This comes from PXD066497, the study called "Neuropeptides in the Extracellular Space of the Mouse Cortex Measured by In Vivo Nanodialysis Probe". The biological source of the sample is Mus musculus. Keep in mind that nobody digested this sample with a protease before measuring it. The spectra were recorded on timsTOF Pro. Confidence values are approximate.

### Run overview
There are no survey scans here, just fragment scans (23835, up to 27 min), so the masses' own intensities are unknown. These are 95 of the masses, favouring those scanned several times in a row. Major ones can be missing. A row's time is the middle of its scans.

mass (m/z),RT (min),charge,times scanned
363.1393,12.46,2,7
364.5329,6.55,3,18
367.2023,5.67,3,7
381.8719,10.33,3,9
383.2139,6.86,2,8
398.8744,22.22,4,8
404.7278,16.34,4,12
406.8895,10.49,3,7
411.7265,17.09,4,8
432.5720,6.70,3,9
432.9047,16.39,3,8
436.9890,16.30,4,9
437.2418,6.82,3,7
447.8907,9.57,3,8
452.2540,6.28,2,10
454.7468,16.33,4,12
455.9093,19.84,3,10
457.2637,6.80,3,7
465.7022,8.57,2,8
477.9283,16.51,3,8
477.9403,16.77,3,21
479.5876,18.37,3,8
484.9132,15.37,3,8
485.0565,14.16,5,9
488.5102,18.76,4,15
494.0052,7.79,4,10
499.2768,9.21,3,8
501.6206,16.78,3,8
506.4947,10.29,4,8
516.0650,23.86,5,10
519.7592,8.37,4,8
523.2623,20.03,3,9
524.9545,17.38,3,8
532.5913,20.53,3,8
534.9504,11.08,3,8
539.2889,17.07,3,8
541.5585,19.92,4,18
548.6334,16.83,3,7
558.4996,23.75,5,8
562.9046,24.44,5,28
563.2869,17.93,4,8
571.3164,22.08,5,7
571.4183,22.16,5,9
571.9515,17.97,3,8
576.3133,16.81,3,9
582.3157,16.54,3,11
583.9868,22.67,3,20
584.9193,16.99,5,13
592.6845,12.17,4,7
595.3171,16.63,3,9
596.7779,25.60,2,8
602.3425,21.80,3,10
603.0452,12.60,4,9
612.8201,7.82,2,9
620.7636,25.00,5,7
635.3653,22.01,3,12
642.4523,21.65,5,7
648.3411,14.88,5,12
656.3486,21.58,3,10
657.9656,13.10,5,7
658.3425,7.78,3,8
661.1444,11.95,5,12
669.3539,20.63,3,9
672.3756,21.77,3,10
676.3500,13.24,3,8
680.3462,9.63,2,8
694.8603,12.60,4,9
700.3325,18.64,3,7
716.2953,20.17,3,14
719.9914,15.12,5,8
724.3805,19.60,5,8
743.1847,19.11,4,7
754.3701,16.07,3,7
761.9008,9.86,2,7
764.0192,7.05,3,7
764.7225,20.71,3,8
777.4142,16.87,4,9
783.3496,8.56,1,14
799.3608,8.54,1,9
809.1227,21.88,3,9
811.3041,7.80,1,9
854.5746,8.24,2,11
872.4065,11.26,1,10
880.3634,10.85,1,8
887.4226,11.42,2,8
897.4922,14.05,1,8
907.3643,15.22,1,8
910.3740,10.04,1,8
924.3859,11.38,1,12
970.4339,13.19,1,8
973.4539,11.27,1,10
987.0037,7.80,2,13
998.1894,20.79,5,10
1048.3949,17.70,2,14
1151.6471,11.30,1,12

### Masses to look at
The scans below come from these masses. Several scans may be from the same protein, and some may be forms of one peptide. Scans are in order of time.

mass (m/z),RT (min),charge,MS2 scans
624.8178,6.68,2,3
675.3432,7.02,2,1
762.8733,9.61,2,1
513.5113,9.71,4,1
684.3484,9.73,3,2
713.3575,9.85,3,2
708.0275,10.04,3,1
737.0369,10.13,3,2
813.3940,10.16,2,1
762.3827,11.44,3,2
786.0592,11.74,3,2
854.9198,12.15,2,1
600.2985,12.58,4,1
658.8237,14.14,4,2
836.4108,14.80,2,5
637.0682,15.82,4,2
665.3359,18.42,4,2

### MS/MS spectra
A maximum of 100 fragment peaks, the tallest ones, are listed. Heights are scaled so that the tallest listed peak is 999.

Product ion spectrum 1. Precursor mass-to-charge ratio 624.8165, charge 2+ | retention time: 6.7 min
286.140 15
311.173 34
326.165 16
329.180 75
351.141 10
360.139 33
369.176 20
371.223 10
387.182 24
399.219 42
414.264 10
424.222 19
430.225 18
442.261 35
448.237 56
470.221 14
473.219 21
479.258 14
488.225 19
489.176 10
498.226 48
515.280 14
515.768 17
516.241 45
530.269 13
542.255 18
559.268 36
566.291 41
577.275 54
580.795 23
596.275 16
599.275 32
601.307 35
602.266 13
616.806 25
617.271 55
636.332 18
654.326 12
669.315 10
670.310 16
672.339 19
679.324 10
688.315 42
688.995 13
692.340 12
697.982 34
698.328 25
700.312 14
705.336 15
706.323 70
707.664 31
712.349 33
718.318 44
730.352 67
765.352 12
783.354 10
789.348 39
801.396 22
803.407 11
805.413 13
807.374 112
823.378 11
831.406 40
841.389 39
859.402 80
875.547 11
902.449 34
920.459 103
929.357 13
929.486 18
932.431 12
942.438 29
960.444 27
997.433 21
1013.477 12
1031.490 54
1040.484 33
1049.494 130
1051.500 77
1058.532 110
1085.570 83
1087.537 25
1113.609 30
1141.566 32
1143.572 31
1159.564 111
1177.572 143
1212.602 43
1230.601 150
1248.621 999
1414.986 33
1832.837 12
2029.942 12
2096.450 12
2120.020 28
Matches:
1) AKELTEEKETA (prob. 99%)
Fragment ions: y4 at 448.24, y5 at 577.28, y6 at 706.32, y7 at 807.37, y8 at 920.46, y9 at 1049.49, y10 at 1177.57, b3 at 329.18, b4 at 442.26, b7 at 801.40, b8 at 929.49, b9 at 1058.53, b10 at 1159.56, y4-H2O at 430.23, y5-H2O at 559.27, y6-H2O at 688.32, y7-H2O at 789.35, y8-H2O at 902.45, y9-H2O at 1031.49, y9-H2O++ at 516.24, b3-H2O at 311.17, b10-H2O at 1141.57, precursor at 1248.62, internal-TEE at 360.14, internal-EEK-H2O at 369.18, internal-EEK at 387.18, internal-ELTE at 473.22

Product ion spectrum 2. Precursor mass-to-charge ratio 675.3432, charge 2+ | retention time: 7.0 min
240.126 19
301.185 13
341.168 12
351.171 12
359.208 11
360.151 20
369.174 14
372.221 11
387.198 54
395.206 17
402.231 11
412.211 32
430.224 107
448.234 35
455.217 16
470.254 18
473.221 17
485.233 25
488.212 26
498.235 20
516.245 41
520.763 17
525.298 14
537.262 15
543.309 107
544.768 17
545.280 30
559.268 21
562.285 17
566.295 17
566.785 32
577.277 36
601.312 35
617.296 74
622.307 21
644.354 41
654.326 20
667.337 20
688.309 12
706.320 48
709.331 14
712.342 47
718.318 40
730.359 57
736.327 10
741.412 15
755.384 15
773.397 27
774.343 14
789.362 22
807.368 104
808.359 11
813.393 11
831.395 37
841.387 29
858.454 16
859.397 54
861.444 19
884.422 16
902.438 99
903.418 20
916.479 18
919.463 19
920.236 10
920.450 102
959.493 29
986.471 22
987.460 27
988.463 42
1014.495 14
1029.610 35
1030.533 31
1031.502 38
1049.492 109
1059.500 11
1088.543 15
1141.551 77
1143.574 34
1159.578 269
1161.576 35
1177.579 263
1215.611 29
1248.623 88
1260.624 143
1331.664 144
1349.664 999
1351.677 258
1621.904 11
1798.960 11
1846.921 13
Relative to scan 1, the neutral mass is about 101.05 Da heavier. Shared peaks include scan 1's y4, y5, y6, y7, y8, y9 and y10. Shifted by that mass: that scan's b3 to 430.22 (b4 here), b4 to 543.31 (b5 here), b7 to 902.44 (b8 here), b8 to 1030.53 (b9 here), b9 to 1159.58 (b10 here).
Matches:
1) TAKELTEEKETA (prob. 99%)
Fragment ions: y4 at 448.23, y5 at 577.28, y6 at 706.32, y7 at 807.37, y8 at 920.45, y9 at 1049.49, y10 at 1177.58, y11 at 1248.62, b3 at 301.19, b4 at 430.22, b5 at 543.31, b6 at 644.35, b7 at 773.40, b7++ at 387.20, b8 at 902.44, b9 at 1030.53, b10 at 1159.58, b11 at 1260.62, y5-H2O at 559.27, y6-H2O at 688.31, y7-H2O at 789.36, y8-NH3 at 903.42, y9-H2O++ at 516.25, b4-H2O at 412.21, b5-H2O at 525.30, b7-H2O at 755.38, b8-H2O at 884.42, b11-NH3++ at 622.31, a4 at 402.23, precursor at 1349.66, internal-ELTE at 473.22

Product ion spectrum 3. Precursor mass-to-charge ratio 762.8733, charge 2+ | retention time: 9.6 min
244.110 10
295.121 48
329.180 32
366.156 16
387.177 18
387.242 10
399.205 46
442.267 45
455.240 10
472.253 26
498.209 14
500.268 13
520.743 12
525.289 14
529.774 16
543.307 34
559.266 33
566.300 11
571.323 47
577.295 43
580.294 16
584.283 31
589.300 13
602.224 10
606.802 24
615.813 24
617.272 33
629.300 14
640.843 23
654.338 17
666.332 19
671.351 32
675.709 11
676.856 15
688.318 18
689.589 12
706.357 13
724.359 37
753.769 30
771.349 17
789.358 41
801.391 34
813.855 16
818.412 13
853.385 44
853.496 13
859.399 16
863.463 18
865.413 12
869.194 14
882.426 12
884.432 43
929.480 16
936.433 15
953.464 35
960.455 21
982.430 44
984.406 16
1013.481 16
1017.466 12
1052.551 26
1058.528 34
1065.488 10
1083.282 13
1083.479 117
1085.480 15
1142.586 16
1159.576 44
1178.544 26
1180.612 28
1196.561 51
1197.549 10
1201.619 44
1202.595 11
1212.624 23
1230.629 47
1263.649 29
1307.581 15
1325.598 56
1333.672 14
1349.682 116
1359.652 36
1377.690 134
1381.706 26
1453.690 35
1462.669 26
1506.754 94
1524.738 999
Against scan 1, this peptide measures about 276.11 Da heavier. Shared peaks include scan 1's b3, b4, b7, b8, b9 and b10. Shifted by that mass: scan 1's y4 to 724.36 (y6 here), y5 to 853.39 (y7 here), y6 to 982.43 (y8 here), y7 to 1083.48 (y9 here), y8 to 1196.56 (y10 here).
Matches:
1) AKELTEEKETAFE (prob. 99%)
Fragment ions: y6 at 724.36, y7 at 853.39, y8 at 982.43, y9 at 1083.48, y10 at 1196.56, y11 at 1325.60, y12 at 1453.69, b3 at 329.18, b4 at 442.27, b5 at 543.31, b7 at 801.39, b8 at 929.48, b9 at 1058.53, b9++ at 529.77, b10 at 1159.58, b10++ at 580.29, b11 at 1230.63, b11++ at 615.81, b12 at 1377.69, y9-H2O at 1065.49, y10-H2O at 1178.54, y11-H2O at 1307.58, b6-H2O at 654.34, b11-H2O at 1212.62, b11-H2O++ at 606.80, b12-H2O at 1359.65, a12 at 1349.68, precursor at 1524.74

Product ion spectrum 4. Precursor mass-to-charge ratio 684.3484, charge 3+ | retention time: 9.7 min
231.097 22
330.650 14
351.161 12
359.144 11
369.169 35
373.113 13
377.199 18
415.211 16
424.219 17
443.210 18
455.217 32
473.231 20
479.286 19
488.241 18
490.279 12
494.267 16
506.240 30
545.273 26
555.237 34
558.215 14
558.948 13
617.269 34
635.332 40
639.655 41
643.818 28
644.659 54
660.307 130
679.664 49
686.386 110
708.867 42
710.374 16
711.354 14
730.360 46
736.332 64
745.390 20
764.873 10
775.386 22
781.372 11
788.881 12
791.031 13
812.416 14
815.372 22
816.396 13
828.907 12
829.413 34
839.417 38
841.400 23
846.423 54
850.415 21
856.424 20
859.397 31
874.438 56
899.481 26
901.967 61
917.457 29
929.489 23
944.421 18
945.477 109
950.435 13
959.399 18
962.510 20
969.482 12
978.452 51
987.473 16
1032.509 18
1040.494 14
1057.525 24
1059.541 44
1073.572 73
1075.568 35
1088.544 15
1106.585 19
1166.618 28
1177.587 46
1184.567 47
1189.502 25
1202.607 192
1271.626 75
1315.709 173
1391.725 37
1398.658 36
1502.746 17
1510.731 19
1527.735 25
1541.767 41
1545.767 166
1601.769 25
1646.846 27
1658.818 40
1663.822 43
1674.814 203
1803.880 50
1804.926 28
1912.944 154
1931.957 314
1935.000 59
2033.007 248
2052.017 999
Matches:
1) REKMDLTAKELTEEKET (prob. 99%)
Fragment ions: y3 at 377.20, y4 at 506.24, y6 at 736.33, y8 at 978.45, y10 at 1177.59, y12 at 1391.73, b5 at 660.31, b7 at 874.44, b8 at 945.48, b9 at 1073.57, b10 at 1202.61, b11 at 1315.71, b12++ at 708.87, b13 at 1545.77, b14 at 1674.81, b15++ at 901.97, b16 at 1931.96, y2-H2O at 231.10, y4-H2O at 488.24, y5-H2O at 617.27, y9-H2O at 1088.54, y9-NH3++ at 545.27, b7-H2O at 856.42, b13-NH3++ at 764.87, b14-H2O++ at 828.91, b14-NH3++ at 829.41

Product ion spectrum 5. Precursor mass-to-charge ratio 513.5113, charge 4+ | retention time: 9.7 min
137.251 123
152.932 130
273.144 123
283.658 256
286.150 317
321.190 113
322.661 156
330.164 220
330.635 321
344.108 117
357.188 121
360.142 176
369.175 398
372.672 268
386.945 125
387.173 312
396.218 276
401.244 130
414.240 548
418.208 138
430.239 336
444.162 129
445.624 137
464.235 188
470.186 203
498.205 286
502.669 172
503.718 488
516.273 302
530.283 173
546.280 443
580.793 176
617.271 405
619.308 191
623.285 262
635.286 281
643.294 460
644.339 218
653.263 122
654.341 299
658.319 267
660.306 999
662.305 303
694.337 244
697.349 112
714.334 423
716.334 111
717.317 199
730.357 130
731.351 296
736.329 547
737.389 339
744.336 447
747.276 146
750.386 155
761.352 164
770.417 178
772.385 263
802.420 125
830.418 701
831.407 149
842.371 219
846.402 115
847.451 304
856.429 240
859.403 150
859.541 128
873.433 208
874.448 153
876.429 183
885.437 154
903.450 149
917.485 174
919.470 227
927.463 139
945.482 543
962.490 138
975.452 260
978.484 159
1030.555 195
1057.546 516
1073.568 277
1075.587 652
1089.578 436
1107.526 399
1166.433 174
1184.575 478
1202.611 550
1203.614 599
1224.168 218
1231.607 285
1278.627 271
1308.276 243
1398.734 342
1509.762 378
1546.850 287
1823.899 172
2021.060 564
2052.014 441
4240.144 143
Same neutral mass as scan 4, at another charge and at about the same time. The peaks in common include scan 4's b5, b7, b8, b9, b10 and y6.
Matches:
1) REKMDLTAKELTEEKET (prob. 99%)
Fragment ions: y5 at 635.29, y6 at 736.33, y11 at 1278.63, b2 at 286.15, b3 at 414.24, b4++ at 273.14, b5 at 660.31, b7 at 874.45, b8 at 945.48, b9 at 1073.57, b10 at 1202.61, y5-H2O at 617.27, y7-H2O at 831.41, y10-NH3++ at 580.79, b5-NH3 at 643.29, b7-H2O at 856.43, b8-H2O at 927.46, b8-H2O++ at 464.24, b12-H2O at 1398.73, a8 at 917.49, internal-DLT at 330.16, b10 iso1 at 1203.61

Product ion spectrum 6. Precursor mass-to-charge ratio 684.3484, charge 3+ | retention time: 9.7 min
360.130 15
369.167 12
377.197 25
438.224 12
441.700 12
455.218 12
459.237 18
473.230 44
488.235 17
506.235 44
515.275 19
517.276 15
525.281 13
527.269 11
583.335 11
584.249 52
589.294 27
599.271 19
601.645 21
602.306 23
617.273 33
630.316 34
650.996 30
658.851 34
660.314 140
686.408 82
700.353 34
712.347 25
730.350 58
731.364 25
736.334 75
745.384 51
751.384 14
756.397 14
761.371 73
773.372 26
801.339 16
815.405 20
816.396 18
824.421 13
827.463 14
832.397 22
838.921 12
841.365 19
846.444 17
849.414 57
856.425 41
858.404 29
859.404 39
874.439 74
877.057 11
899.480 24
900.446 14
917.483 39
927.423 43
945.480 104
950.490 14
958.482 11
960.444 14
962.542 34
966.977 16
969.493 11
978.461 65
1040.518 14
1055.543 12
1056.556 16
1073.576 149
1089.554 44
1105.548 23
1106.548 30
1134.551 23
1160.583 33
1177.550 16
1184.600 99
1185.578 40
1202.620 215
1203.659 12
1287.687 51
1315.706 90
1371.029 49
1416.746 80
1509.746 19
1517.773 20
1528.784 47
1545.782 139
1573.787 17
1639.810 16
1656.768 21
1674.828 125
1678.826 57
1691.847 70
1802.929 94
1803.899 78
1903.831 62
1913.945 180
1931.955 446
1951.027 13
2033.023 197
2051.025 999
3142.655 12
Same precursor as scan 4 and at about the same time. Recurring here: that scan's b10, b11, b13, b14, b16, y3, y6 and y8.
Matches:
1) REKMDLTAKELTEEKET (prob. 99%)
Fragment ions: y3 at 377.20, y6 at 736.33, y7 at 849.41, y8 at 978.46, y9 at 1106.55, y10++ at 589.29, b5 at 660.31, b7 at 874.44, b8 at 945.48, b9 at 1073.58, b10 at 1202.62, b11 at 1315.71, b12 at 1416.75, b13 at 1545.78, b14 at 1674.83, b15 at 1802.93, b16 at 1931.96, y4-H2O at 488.24, y5-H2O at 617.27, y7-NH3 at 832.40, y8-H2O at 960.44, y10-NH3 at 1160.58, b4-H2O at 527.27, b7-H2O at 856.43, b9-NH3 at 1056.56, b10-H2O at 1184.60, b10-NH3 at 1185.58, b12-NH3++ at 700.35, b13-NH3 at 1528.78, b16-H2O at 1913.95, a7 at 846.44, a8 at 917.48, precursor at 2051.03

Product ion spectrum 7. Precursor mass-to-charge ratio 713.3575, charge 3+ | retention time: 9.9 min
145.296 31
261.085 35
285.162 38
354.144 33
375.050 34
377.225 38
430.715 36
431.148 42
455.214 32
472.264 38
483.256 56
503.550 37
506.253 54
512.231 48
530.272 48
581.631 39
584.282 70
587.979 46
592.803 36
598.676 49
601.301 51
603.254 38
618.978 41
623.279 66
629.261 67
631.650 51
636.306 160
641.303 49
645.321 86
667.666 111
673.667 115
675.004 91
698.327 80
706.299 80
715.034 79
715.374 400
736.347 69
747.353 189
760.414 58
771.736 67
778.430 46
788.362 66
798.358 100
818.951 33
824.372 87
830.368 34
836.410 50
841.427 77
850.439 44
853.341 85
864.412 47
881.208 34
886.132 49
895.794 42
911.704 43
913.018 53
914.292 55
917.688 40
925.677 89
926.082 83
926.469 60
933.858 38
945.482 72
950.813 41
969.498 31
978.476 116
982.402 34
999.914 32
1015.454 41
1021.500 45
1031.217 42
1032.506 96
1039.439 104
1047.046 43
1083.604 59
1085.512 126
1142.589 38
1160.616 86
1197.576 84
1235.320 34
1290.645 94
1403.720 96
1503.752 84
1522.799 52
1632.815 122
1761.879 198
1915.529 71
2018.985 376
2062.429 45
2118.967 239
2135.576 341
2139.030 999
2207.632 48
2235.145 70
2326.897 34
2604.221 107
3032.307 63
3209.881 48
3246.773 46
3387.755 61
Relative to scan 4, this peptide measures about 87.03 Da heavier. Recurring here: that scan's y4 and y6. Shifted by that mass, divided by the ion's charge: that scan's b8 to 1032.51 (b9 here), b9 to 1160.62 (b10 here), b13 to 1632.82 (b14 here), b14 to 1761.88 (b15 here), b15++ to 945.48 (b16++ here).
Matches:
1) SREKMDLTAKELTEEKET (prob. 99%)
Fragment ions: y4 at 506.25, y6 at 736.35, y8 at 978.48, b6 at 747.35, b7++ at 430.72, b9 at 1032.51, b10 at 1160.62, b11++ at 645.32, b14 at 1632.82, b15 at 1761.88, b16++ at 945.48, b17 at 2018.99, b10-H2O at 1142.59

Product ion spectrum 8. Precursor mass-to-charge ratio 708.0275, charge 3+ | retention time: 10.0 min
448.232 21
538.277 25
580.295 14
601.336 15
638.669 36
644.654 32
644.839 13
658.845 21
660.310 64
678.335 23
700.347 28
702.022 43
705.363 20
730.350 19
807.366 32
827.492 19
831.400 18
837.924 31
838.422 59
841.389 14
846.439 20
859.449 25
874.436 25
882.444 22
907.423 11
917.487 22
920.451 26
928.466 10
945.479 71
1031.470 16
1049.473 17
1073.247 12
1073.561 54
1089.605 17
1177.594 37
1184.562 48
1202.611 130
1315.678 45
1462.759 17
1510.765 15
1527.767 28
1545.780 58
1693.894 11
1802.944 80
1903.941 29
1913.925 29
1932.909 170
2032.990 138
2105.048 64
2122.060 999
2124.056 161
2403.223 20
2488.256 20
Compared with scan 4, this peptide measures about 71.04 Da heavier. The peaks in common include that scan's b5, b7, b8, b9, b10 and b13. Shifted by that mass: scan 4's y3 to 448.23 (y4 here), y6 to 807.37 (y7 here), y8 to 1049.47 (y9 here), y12 to 1462.76 (y13 here).
Matches:
1) REKMDLTAKELTEEKETA (prob. 99%)
Fragment ions: y4 at 448.23, y7 at 807.37, y8 at 920.45, y9 at 1049.47, y10 at 1177.59, y13 at 1462.76, b5 at 660.31, b7 at 874.44, b8 at 945.48, b9 at 1073.56, b10 at 1202.61, b11 at 1315.68, b13 at 1545.78, b14++ at 837.92, b15 at 1802.94, b17 at 2032.99, y9-H2O at 1031.47, y10-H2O++ at 580.30, b8-NH3 at 928.47, b12-NH3++ at 700.35, b13-H2O at 1527.77, b16-H2O at 1913.93, a7 at 846.44, a8 at 917.49, precursor-H2O+++ at 702.02, precursor at 2122.06, b14++ iso1 at 838.42

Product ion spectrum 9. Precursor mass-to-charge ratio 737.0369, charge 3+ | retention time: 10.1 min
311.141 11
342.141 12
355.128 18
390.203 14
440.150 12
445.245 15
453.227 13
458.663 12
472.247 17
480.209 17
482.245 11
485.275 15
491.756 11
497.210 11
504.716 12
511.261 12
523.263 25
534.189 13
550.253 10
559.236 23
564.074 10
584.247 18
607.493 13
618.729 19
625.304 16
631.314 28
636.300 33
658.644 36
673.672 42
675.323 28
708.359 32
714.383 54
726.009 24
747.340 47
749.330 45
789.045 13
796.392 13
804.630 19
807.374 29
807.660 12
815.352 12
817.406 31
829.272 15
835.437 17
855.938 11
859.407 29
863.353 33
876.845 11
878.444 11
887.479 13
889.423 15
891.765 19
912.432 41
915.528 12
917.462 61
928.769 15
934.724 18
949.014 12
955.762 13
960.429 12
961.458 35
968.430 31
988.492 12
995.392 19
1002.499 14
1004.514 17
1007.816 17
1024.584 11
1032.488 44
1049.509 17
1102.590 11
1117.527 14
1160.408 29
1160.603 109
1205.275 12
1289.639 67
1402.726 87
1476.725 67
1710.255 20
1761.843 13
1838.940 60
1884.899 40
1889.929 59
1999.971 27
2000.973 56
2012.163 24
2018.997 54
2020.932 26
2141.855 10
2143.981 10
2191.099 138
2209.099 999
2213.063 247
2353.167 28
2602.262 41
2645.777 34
Against scan 7, this peptide measures about 71.04 Da heavier. The peaks in common include scan 7's b6, b10, b15 and b17. Moved by the same mass: scan 7's y6 to 807.37 (y7 here), y8 to 1049.51 (y9 here).
Matches:
1) SREKMDLTAKELTEEKETA (prob. 90%)
Fragment ions: y7 at 807.37, y9 at 1049.51, b6 at 747.34, b8 at 961.46, b10 at 1160.60, b11 at 1289.64, b12 at 1402.73, b15 at 1761.84, b16 at 1889.93, b17 at 2019.00, y9-NH3 at 1032.49, b17-H2O at 2000.97, precursor at 2209.10

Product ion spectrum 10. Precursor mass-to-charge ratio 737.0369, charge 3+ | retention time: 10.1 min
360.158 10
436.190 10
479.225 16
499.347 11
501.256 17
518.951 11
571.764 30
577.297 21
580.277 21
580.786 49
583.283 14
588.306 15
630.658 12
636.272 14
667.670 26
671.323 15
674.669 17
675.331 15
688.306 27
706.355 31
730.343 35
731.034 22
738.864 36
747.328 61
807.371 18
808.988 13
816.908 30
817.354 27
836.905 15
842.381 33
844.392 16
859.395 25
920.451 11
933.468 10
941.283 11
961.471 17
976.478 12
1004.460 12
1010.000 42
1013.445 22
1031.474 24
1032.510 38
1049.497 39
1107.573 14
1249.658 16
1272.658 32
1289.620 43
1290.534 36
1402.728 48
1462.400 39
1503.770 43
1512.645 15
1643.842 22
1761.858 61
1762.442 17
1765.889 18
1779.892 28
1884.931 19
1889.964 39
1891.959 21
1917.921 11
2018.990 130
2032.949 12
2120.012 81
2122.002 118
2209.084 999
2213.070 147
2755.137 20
Same precursor as scan 9 and at about the same time. Recurring here: scan 9's b8, b12, b15, b16, b17, y7 and y9.
Matches:
1) SREKMDLTAKELTEEKETA (prob. 99%)
Fragment ions: y7 at 807.37, y8 at 920.45, y9 at 1049.50, y12++ at 675.33, b8 at 961.47, b9 at 1032.51, b12 at 1402.73, b13 at 1503.77, b14++ at 816.91, b15 at 1761.86, b16 at 1889.96, b17 at 2018.99, b17++ at 1010.00, b18 at 2120.01, y6-H2O at 688.31, y9-H2O at 1031.47, y10-NH3++ at 580.79, precursor-H2O+++ at 731.03, precursor at 2209.08, internal-MDL at 360.16

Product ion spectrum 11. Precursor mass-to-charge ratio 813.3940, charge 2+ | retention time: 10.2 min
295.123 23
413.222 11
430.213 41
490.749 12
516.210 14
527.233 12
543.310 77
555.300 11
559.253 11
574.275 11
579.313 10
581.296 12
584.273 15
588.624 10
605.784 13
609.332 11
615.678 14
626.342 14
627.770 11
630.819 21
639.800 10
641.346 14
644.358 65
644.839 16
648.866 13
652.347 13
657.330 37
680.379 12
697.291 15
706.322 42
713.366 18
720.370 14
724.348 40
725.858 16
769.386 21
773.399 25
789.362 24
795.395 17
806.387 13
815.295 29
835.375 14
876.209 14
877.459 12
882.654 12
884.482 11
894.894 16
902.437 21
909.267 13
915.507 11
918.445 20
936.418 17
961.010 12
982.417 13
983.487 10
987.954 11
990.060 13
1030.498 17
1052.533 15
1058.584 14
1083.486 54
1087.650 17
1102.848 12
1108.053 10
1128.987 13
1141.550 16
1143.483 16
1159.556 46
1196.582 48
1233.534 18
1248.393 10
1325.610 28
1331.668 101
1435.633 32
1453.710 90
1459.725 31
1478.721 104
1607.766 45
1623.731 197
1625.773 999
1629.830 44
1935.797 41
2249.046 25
Compared with scan 3, this peptide measures about 101.04 Da heavier. The peaks in common include that scan's y6, y8, y9, y10, y11 and y12. Moved by the same mass, divided by the ion's charge: scan 3's b4 to 543.31 (b5 here), b5 to 644.36 (b6 here), b7 to 902.44 (b8 here), b10++ to 630.82 (b11++ here), b11 to 1331.67 (b12 here).
Matches:
1) TAKELTEEKETAFE (prob. 99%)
Fragment ions: y2 at 295.12, y6 at 724.35, y8 at 982.42, y9 at 1083.49, y10 at 1196.58, y11 at 1325.61, y12 at 1453.71, b5 at 543.31, b6 at 644.36, b7 at 773.40, b8 at 902.44, b11++ at 630.82, b12 at 1331.67, b13 at 1478.72, y7-H2O at 835.38, b6-H2O at 626.34, b12-H2O++ at 657.33, precursor at 1625.77

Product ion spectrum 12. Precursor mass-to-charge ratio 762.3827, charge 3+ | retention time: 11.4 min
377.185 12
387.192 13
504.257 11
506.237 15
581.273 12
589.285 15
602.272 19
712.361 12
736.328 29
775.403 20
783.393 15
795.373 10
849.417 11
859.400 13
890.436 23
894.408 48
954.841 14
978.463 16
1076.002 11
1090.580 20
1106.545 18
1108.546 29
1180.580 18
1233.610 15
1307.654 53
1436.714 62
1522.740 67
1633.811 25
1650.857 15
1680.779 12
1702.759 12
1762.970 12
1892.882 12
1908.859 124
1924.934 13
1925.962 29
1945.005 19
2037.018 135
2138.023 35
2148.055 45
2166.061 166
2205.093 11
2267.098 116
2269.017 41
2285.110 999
Compared with scan 7, this peptide measures about 147.08 Da heavier. Shared peaks include that scan's y8. Shifted by that mass, divided by the ion's charge: scan 7's b6 to 894.41 (b7 here), b7++ to 504.26 (b8++ here), b17 to 2166.06 (b18 here).
Matches:
1) FSREKMDLTAKELTEEKET (prob. 99%)
Fragment ions: y4 at 506.24, y6 at 736.33, y7 at 849.42, y8 at 978.46, y9 at 1106.55, y18 at 2138.02, b7 at 894.41, b8++ at 504.26, b9 at 1108.55, b11 at 1307.65, b12 at 1436.71, b13++ at 775.40, b14 at 1650.86, b15++ at 890.44, b17 at 2037.02, b18 at 2166.06, b14-NH3 at 1633.81, b18-H2O at 2148.06, precursor at 2285.11

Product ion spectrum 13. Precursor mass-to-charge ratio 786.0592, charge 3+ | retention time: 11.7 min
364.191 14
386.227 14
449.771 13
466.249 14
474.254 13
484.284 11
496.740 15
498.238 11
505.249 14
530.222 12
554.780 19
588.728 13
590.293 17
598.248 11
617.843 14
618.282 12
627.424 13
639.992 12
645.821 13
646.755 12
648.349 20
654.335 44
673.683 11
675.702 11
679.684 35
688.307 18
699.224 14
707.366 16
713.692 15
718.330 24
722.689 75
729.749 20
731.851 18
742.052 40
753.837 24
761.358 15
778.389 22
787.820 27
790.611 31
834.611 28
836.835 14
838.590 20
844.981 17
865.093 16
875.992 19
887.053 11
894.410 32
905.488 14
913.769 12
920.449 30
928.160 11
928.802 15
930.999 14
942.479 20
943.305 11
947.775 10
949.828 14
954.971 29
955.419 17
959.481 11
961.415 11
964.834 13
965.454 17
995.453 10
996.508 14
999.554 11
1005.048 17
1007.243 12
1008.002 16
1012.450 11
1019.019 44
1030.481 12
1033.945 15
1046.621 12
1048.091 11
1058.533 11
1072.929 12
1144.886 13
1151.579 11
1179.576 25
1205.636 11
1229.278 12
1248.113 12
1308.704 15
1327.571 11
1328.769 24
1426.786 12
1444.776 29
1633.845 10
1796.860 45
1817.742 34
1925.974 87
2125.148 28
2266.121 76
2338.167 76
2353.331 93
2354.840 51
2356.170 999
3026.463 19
Against scan 12, the neutral mass is about 71.03 Da heavier. Recurring here: that scan's b7. Moved by the same mass: scan 12's b9 to 1179.58 (b10 here), y7 to 920.45 (y8 here).
Matches:
1) FSREKMDLTAKELTEEKETA (prob. 90%)
Fragment ions: y8 at 920.45, b5 at 648.35, b7 at 894.41, b9++ at 554.78, b10 at 1179.58, b10++ at 590.29, b11++ at 654.34, b16++ at 954.97, b17++ at 1019.02, y6-H2O at 688.31, b11-NH3++ at 645.82, b14-NH3 at 1633.85, a10 at 1151.58, precursor at 2356.17

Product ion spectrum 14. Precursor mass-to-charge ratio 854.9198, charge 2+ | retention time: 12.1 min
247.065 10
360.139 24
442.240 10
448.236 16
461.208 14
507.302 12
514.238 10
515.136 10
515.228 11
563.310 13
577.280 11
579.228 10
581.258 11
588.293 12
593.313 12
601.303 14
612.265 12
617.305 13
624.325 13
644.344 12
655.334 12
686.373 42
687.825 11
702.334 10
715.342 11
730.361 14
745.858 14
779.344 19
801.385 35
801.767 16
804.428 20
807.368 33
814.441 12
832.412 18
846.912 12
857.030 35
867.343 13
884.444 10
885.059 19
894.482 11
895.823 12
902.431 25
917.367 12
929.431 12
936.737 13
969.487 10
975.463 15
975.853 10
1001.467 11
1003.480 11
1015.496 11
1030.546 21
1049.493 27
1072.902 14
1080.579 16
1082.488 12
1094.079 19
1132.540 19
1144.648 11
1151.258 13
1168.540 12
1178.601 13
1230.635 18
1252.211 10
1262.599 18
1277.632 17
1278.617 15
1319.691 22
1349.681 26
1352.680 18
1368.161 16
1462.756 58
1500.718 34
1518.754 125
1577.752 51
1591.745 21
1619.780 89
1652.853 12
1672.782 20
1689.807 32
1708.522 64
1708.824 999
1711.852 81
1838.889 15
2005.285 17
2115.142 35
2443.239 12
Relative to scan 2, this peptide measures about 359.15 Da heavier. Shared peaks include that scan's y4, y5, y7 and y9. Shifted by that mass: that scan's b7 to 1132.54 (b10 here), b10 to 1518.75 (b13 here), b11 to 1619.78 (b14 here).
Matches:
1) MDLTAKELTEEKETA (prob. 99%)
Fragment ions: y4 at 448.24, y5 at 577.28, y7 at 807.37, y9 at 1049.49, y12 at 1349.68, y13 at 1462.76, b4 at 461.21, b10 at 1132.54, b13 at 1518.75, b14 at 1619.78, y8-H2O at 902.43, y11-H2O at 1230.64, b5-H2O at 514.24, b8-H2O at 884.44, b13-H2O at 1500.72, b14-H2O++ at 801.39, precursor at 1708.82

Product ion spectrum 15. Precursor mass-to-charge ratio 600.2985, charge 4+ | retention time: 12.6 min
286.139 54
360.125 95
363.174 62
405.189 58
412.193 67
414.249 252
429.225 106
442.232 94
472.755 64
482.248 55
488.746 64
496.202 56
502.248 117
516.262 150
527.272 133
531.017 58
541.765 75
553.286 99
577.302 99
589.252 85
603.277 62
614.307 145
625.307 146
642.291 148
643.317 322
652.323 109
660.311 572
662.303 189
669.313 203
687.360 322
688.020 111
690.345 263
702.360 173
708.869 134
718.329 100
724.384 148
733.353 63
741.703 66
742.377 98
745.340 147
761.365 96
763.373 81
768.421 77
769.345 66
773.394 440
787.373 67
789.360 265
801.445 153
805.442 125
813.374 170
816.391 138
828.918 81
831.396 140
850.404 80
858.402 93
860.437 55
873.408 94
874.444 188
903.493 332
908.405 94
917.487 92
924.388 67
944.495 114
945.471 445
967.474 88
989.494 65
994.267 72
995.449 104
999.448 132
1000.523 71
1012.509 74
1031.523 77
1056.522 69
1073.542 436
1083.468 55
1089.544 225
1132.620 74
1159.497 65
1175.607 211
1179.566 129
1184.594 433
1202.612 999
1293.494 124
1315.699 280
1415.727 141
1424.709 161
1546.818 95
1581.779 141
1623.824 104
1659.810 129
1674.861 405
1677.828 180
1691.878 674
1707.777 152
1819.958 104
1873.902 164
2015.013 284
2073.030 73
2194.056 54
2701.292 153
Against scan 8, the neutral mass is about 276.10 Da heavier. Shared peaks include that scan's b5, b7, b8, b10 and b11. Shifted by that mass: that scan's y7 to 1083.47 (y9 here).
Matches:
1) REKMDLTAKELTEEKETAFE (prob. 90%)
Fragment ions: y9 at 1083.47, b3 at 414.25, b5 at 660.31, b6 at 773.39, b7 at 874.44, b8 at 945.47, b10 at 1202.61, b11 at 1315.70, b12++ at 708.87, b14 at 1674.86, b4-H2O at 527.27, b5-H2O at 642.29, b10-H2O at 1184.59, b14-H2O++ at 828.92, b17-H2O at 2015.01, a8 at 917.49

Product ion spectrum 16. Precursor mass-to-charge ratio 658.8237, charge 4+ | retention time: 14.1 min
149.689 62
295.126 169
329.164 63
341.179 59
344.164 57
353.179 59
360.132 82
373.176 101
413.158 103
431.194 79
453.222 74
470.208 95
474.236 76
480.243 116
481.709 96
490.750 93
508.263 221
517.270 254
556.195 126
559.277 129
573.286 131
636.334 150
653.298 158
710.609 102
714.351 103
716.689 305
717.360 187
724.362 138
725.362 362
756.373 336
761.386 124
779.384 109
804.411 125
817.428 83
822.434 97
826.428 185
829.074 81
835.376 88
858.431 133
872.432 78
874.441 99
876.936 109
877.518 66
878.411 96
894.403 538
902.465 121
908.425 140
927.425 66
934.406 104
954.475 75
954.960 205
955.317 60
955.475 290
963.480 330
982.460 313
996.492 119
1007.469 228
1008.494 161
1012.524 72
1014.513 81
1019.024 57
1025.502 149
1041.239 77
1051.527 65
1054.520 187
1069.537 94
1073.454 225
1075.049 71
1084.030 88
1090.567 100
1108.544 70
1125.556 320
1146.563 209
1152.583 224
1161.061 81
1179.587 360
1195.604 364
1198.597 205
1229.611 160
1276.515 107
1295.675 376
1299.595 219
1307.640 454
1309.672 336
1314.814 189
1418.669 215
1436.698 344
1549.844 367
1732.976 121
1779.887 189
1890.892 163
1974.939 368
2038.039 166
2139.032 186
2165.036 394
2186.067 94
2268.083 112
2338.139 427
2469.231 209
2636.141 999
Relative to scan 15, the neutral mass is about 234.10 Da heavier. Moved by the same mass: that scan's b5 to 894.40 (b7 here), b7 to 1108.54 (b9 here), b8 to 1179.59 (b10 here), b10 to 1436.70 (b12 here).
Matches:
1) FSREKMDLTAKELTEEKETAFE (prob. 99%)
Fragment ions: y2 at 295.13, y6 at 724.36, b6 at 779.38, b7 at 894.40, b9 at 1108.54, b10 at 1179.59, b12 at 1436.70, b13+++ at 517.27, b15 at 1779.89, b16++ at 954.96, b17++ at 1019.02, b19+++ at 756.37, b20 at 2338.14, b21+++ at 829.07, y7-H2O at 835.38, b6-H2O at 761.39, b14-NH3++ at 817.43, b16-H2O at 1890.89, b19-NH3++ at 1125.56, b20-NH3++ at 1161.06

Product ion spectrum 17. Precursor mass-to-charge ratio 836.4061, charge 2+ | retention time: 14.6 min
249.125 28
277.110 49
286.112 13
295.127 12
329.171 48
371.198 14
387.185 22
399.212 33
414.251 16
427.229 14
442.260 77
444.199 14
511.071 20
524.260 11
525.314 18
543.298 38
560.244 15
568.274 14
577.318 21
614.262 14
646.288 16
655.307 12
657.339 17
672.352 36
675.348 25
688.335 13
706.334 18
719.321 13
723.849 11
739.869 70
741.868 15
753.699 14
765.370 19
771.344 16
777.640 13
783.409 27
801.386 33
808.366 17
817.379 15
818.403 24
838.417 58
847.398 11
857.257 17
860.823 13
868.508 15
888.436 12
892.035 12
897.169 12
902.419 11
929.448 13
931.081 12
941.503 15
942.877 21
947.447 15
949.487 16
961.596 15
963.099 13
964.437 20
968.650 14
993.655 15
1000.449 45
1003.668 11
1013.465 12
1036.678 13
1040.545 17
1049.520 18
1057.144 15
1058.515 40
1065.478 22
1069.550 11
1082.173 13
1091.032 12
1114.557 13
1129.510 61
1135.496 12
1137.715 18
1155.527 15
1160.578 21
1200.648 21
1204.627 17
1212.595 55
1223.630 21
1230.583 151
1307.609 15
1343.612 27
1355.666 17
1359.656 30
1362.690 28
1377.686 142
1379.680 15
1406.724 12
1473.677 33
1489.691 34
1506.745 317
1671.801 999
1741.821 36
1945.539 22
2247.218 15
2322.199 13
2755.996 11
Compared with scan 3, the neutral mass is about 147.07 Da heavier. Shared peaks include that scan's b4, b7, b9 and b12. Moved by the same mass: that scan's y7 to 1000.45 (y8 here), y8 to 1129.51 (y9 here), y10 to 1343.61 (y11 here).
Matches:
1) AKELTEEKETAFEF (prob. 99%)
Fragment ions: y2 at 295.13, y8 at 1000.45, y9 at 1129.51, y11 at 1343.61, b4 at 442.26, b6 at 672.35, b7 at 801.39, b9 at 1058.52, b12 at 1377.69, b13 at 1506.75, b9-H2O at 1040.55, b11-H2O at 1212.60, b12-H2O at 1359.66, b13-NH3 at 1489.69, precursor at 1671.80, internal-EEK at 387.19

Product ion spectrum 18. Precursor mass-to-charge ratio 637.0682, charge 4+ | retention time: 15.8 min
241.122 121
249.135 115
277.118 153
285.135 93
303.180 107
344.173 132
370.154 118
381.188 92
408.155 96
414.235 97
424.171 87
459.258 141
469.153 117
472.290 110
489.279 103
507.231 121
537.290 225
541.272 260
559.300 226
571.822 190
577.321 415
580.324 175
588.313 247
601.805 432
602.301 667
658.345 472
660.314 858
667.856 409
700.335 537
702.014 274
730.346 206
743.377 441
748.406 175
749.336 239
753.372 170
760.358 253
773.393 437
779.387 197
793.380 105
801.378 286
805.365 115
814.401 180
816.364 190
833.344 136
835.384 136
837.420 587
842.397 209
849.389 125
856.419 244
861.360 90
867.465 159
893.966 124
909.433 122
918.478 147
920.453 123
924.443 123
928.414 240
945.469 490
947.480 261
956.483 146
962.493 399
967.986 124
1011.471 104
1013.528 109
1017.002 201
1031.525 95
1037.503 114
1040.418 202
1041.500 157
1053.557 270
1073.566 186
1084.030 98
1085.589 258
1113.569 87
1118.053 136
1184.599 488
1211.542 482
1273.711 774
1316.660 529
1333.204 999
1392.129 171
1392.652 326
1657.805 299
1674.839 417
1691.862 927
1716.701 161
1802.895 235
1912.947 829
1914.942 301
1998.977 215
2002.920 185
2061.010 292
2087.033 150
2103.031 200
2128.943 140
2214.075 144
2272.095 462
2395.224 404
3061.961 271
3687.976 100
Compared with scan 15, the neutral mass is about 147.08 Da heavier. Recurring here: scan 15's b5, b6, b8 and b14.
Matches:
1) REKMDLTAKELTEEKETAFEF (prob. 90%)
Fragment ions: b3 at 414.24, b5 at 660.31, b6 at 773.39, b8 at 945.47, b9 at 1073.57, b9++ at 537.29, b10++ at 601.81, b11++ at 658.35, b14 at 1674.84, b15 at 1802.90, b17++ at 1017.00, b18+++ at 702.01, y2-H2O at 277.12, b7-H2O at 856.42, b10-H2O at 1184.60, b14-NH3 at 1657.81, b16-NH3 at 1914.94, b18-NH3 at 2087.03

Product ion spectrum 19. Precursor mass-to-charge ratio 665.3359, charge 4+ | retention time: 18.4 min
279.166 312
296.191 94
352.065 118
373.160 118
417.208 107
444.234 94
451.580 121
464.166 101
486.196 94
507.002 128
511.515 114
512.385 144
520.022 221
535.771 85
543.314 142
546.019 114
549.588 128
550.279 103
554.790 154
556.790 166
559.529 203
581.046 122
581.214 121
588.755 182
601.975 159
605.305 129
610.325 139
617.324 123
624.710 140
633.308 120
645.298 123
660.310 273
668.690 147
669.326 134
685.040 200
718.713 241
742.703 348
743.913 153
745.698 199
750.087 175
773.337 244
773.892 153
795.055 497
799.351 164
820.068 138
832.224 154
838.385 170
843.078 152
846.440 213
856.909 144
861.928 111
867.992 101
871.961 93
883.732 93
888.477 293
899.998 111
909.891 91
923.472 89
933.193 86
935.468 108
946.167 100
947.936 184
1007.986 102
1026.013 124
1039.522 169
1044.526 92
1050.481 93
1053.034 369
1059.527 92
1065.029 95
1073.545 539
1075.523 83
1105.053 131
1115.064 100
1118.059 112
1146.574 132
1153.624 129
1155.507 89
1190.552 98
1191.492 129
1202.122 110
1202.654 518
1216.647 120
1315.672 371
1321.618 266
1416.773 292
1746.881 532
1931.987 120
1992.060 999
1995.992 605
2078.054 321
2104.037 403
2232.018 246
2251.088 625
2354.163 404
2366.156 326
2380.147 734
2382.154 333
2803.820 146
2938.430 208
Compared with scan 6, the neutral mass is about 607.29 Da heavier. Shared peaks include that scan's b5, b12 and b16.
Matches:
1) REKMDLTAKELTEEKETAFEFL (prob. 90%)
Fragment ions: y2 at 279.17, b5 at 660.31, b11 at 1315.67, b12 at 1416.77, b16 at 1931.99, b18 at 2104.04, b19 at 2251.09, b20 at 2380.15, b21+++ at 843.08, y7-H2O at 838.39, b17-H2O++ at 1007.99

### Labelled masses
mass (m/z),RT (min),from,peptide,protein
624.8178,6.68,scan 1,AKELTEEKETA,Mdh1
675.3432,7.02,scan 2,TAKELTEEKETA,Mdh1
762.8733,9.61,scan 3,AKELTEEKETAFE,Mdh1
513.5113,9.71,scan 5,REKMDLTAKELTEEKET,Mdh1
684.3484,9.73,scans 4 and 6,REKMDLTAKELTEEKET,Mdh1
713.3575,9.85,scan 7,SREKMDLTAKELTEEKET,Mdh1
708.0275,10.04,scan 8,REKMDLTAKELTEEKETA,Mdh1
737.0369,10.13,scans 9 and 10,SREKMDLTAKELTEEKETA,Mdh1
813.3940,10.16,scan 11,TAKELTEEKETAFE,Mdh1
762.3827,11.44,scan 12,FSREKMDLTAKELTEEKET,Mdh1
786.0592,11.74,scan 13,FSREKMDLTAKELTEEKETA,Mdh1
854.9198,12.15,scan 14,MDLTAKELTEEKETA,Mdh1
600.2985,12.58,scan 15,REKMDLTAKELTEEKETAFE,Mdh1
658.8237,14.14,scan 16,FSREKMDLTAKELTEEKETAFE,Mdh1
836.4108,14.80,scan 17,AKELTEEKETAFEF,Mdh1
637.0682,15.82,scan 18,REKMDLTAKELTEEKETAFEF,Mdh1
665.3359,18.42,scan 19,REKMDLTAKELTEEKETAFEFL,Mdh1

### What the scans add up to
- Scans 1, 2, 3, 4, 5, 6, 7, 8, 9, 10, 11, 12, 13, 14, 15, 16, 17, 18 and 19: 16 peptides of Malate dehydrogenase, cytoplasmic (Mdh1, P14152). These scans cover residues 308-331 of its 334 residues.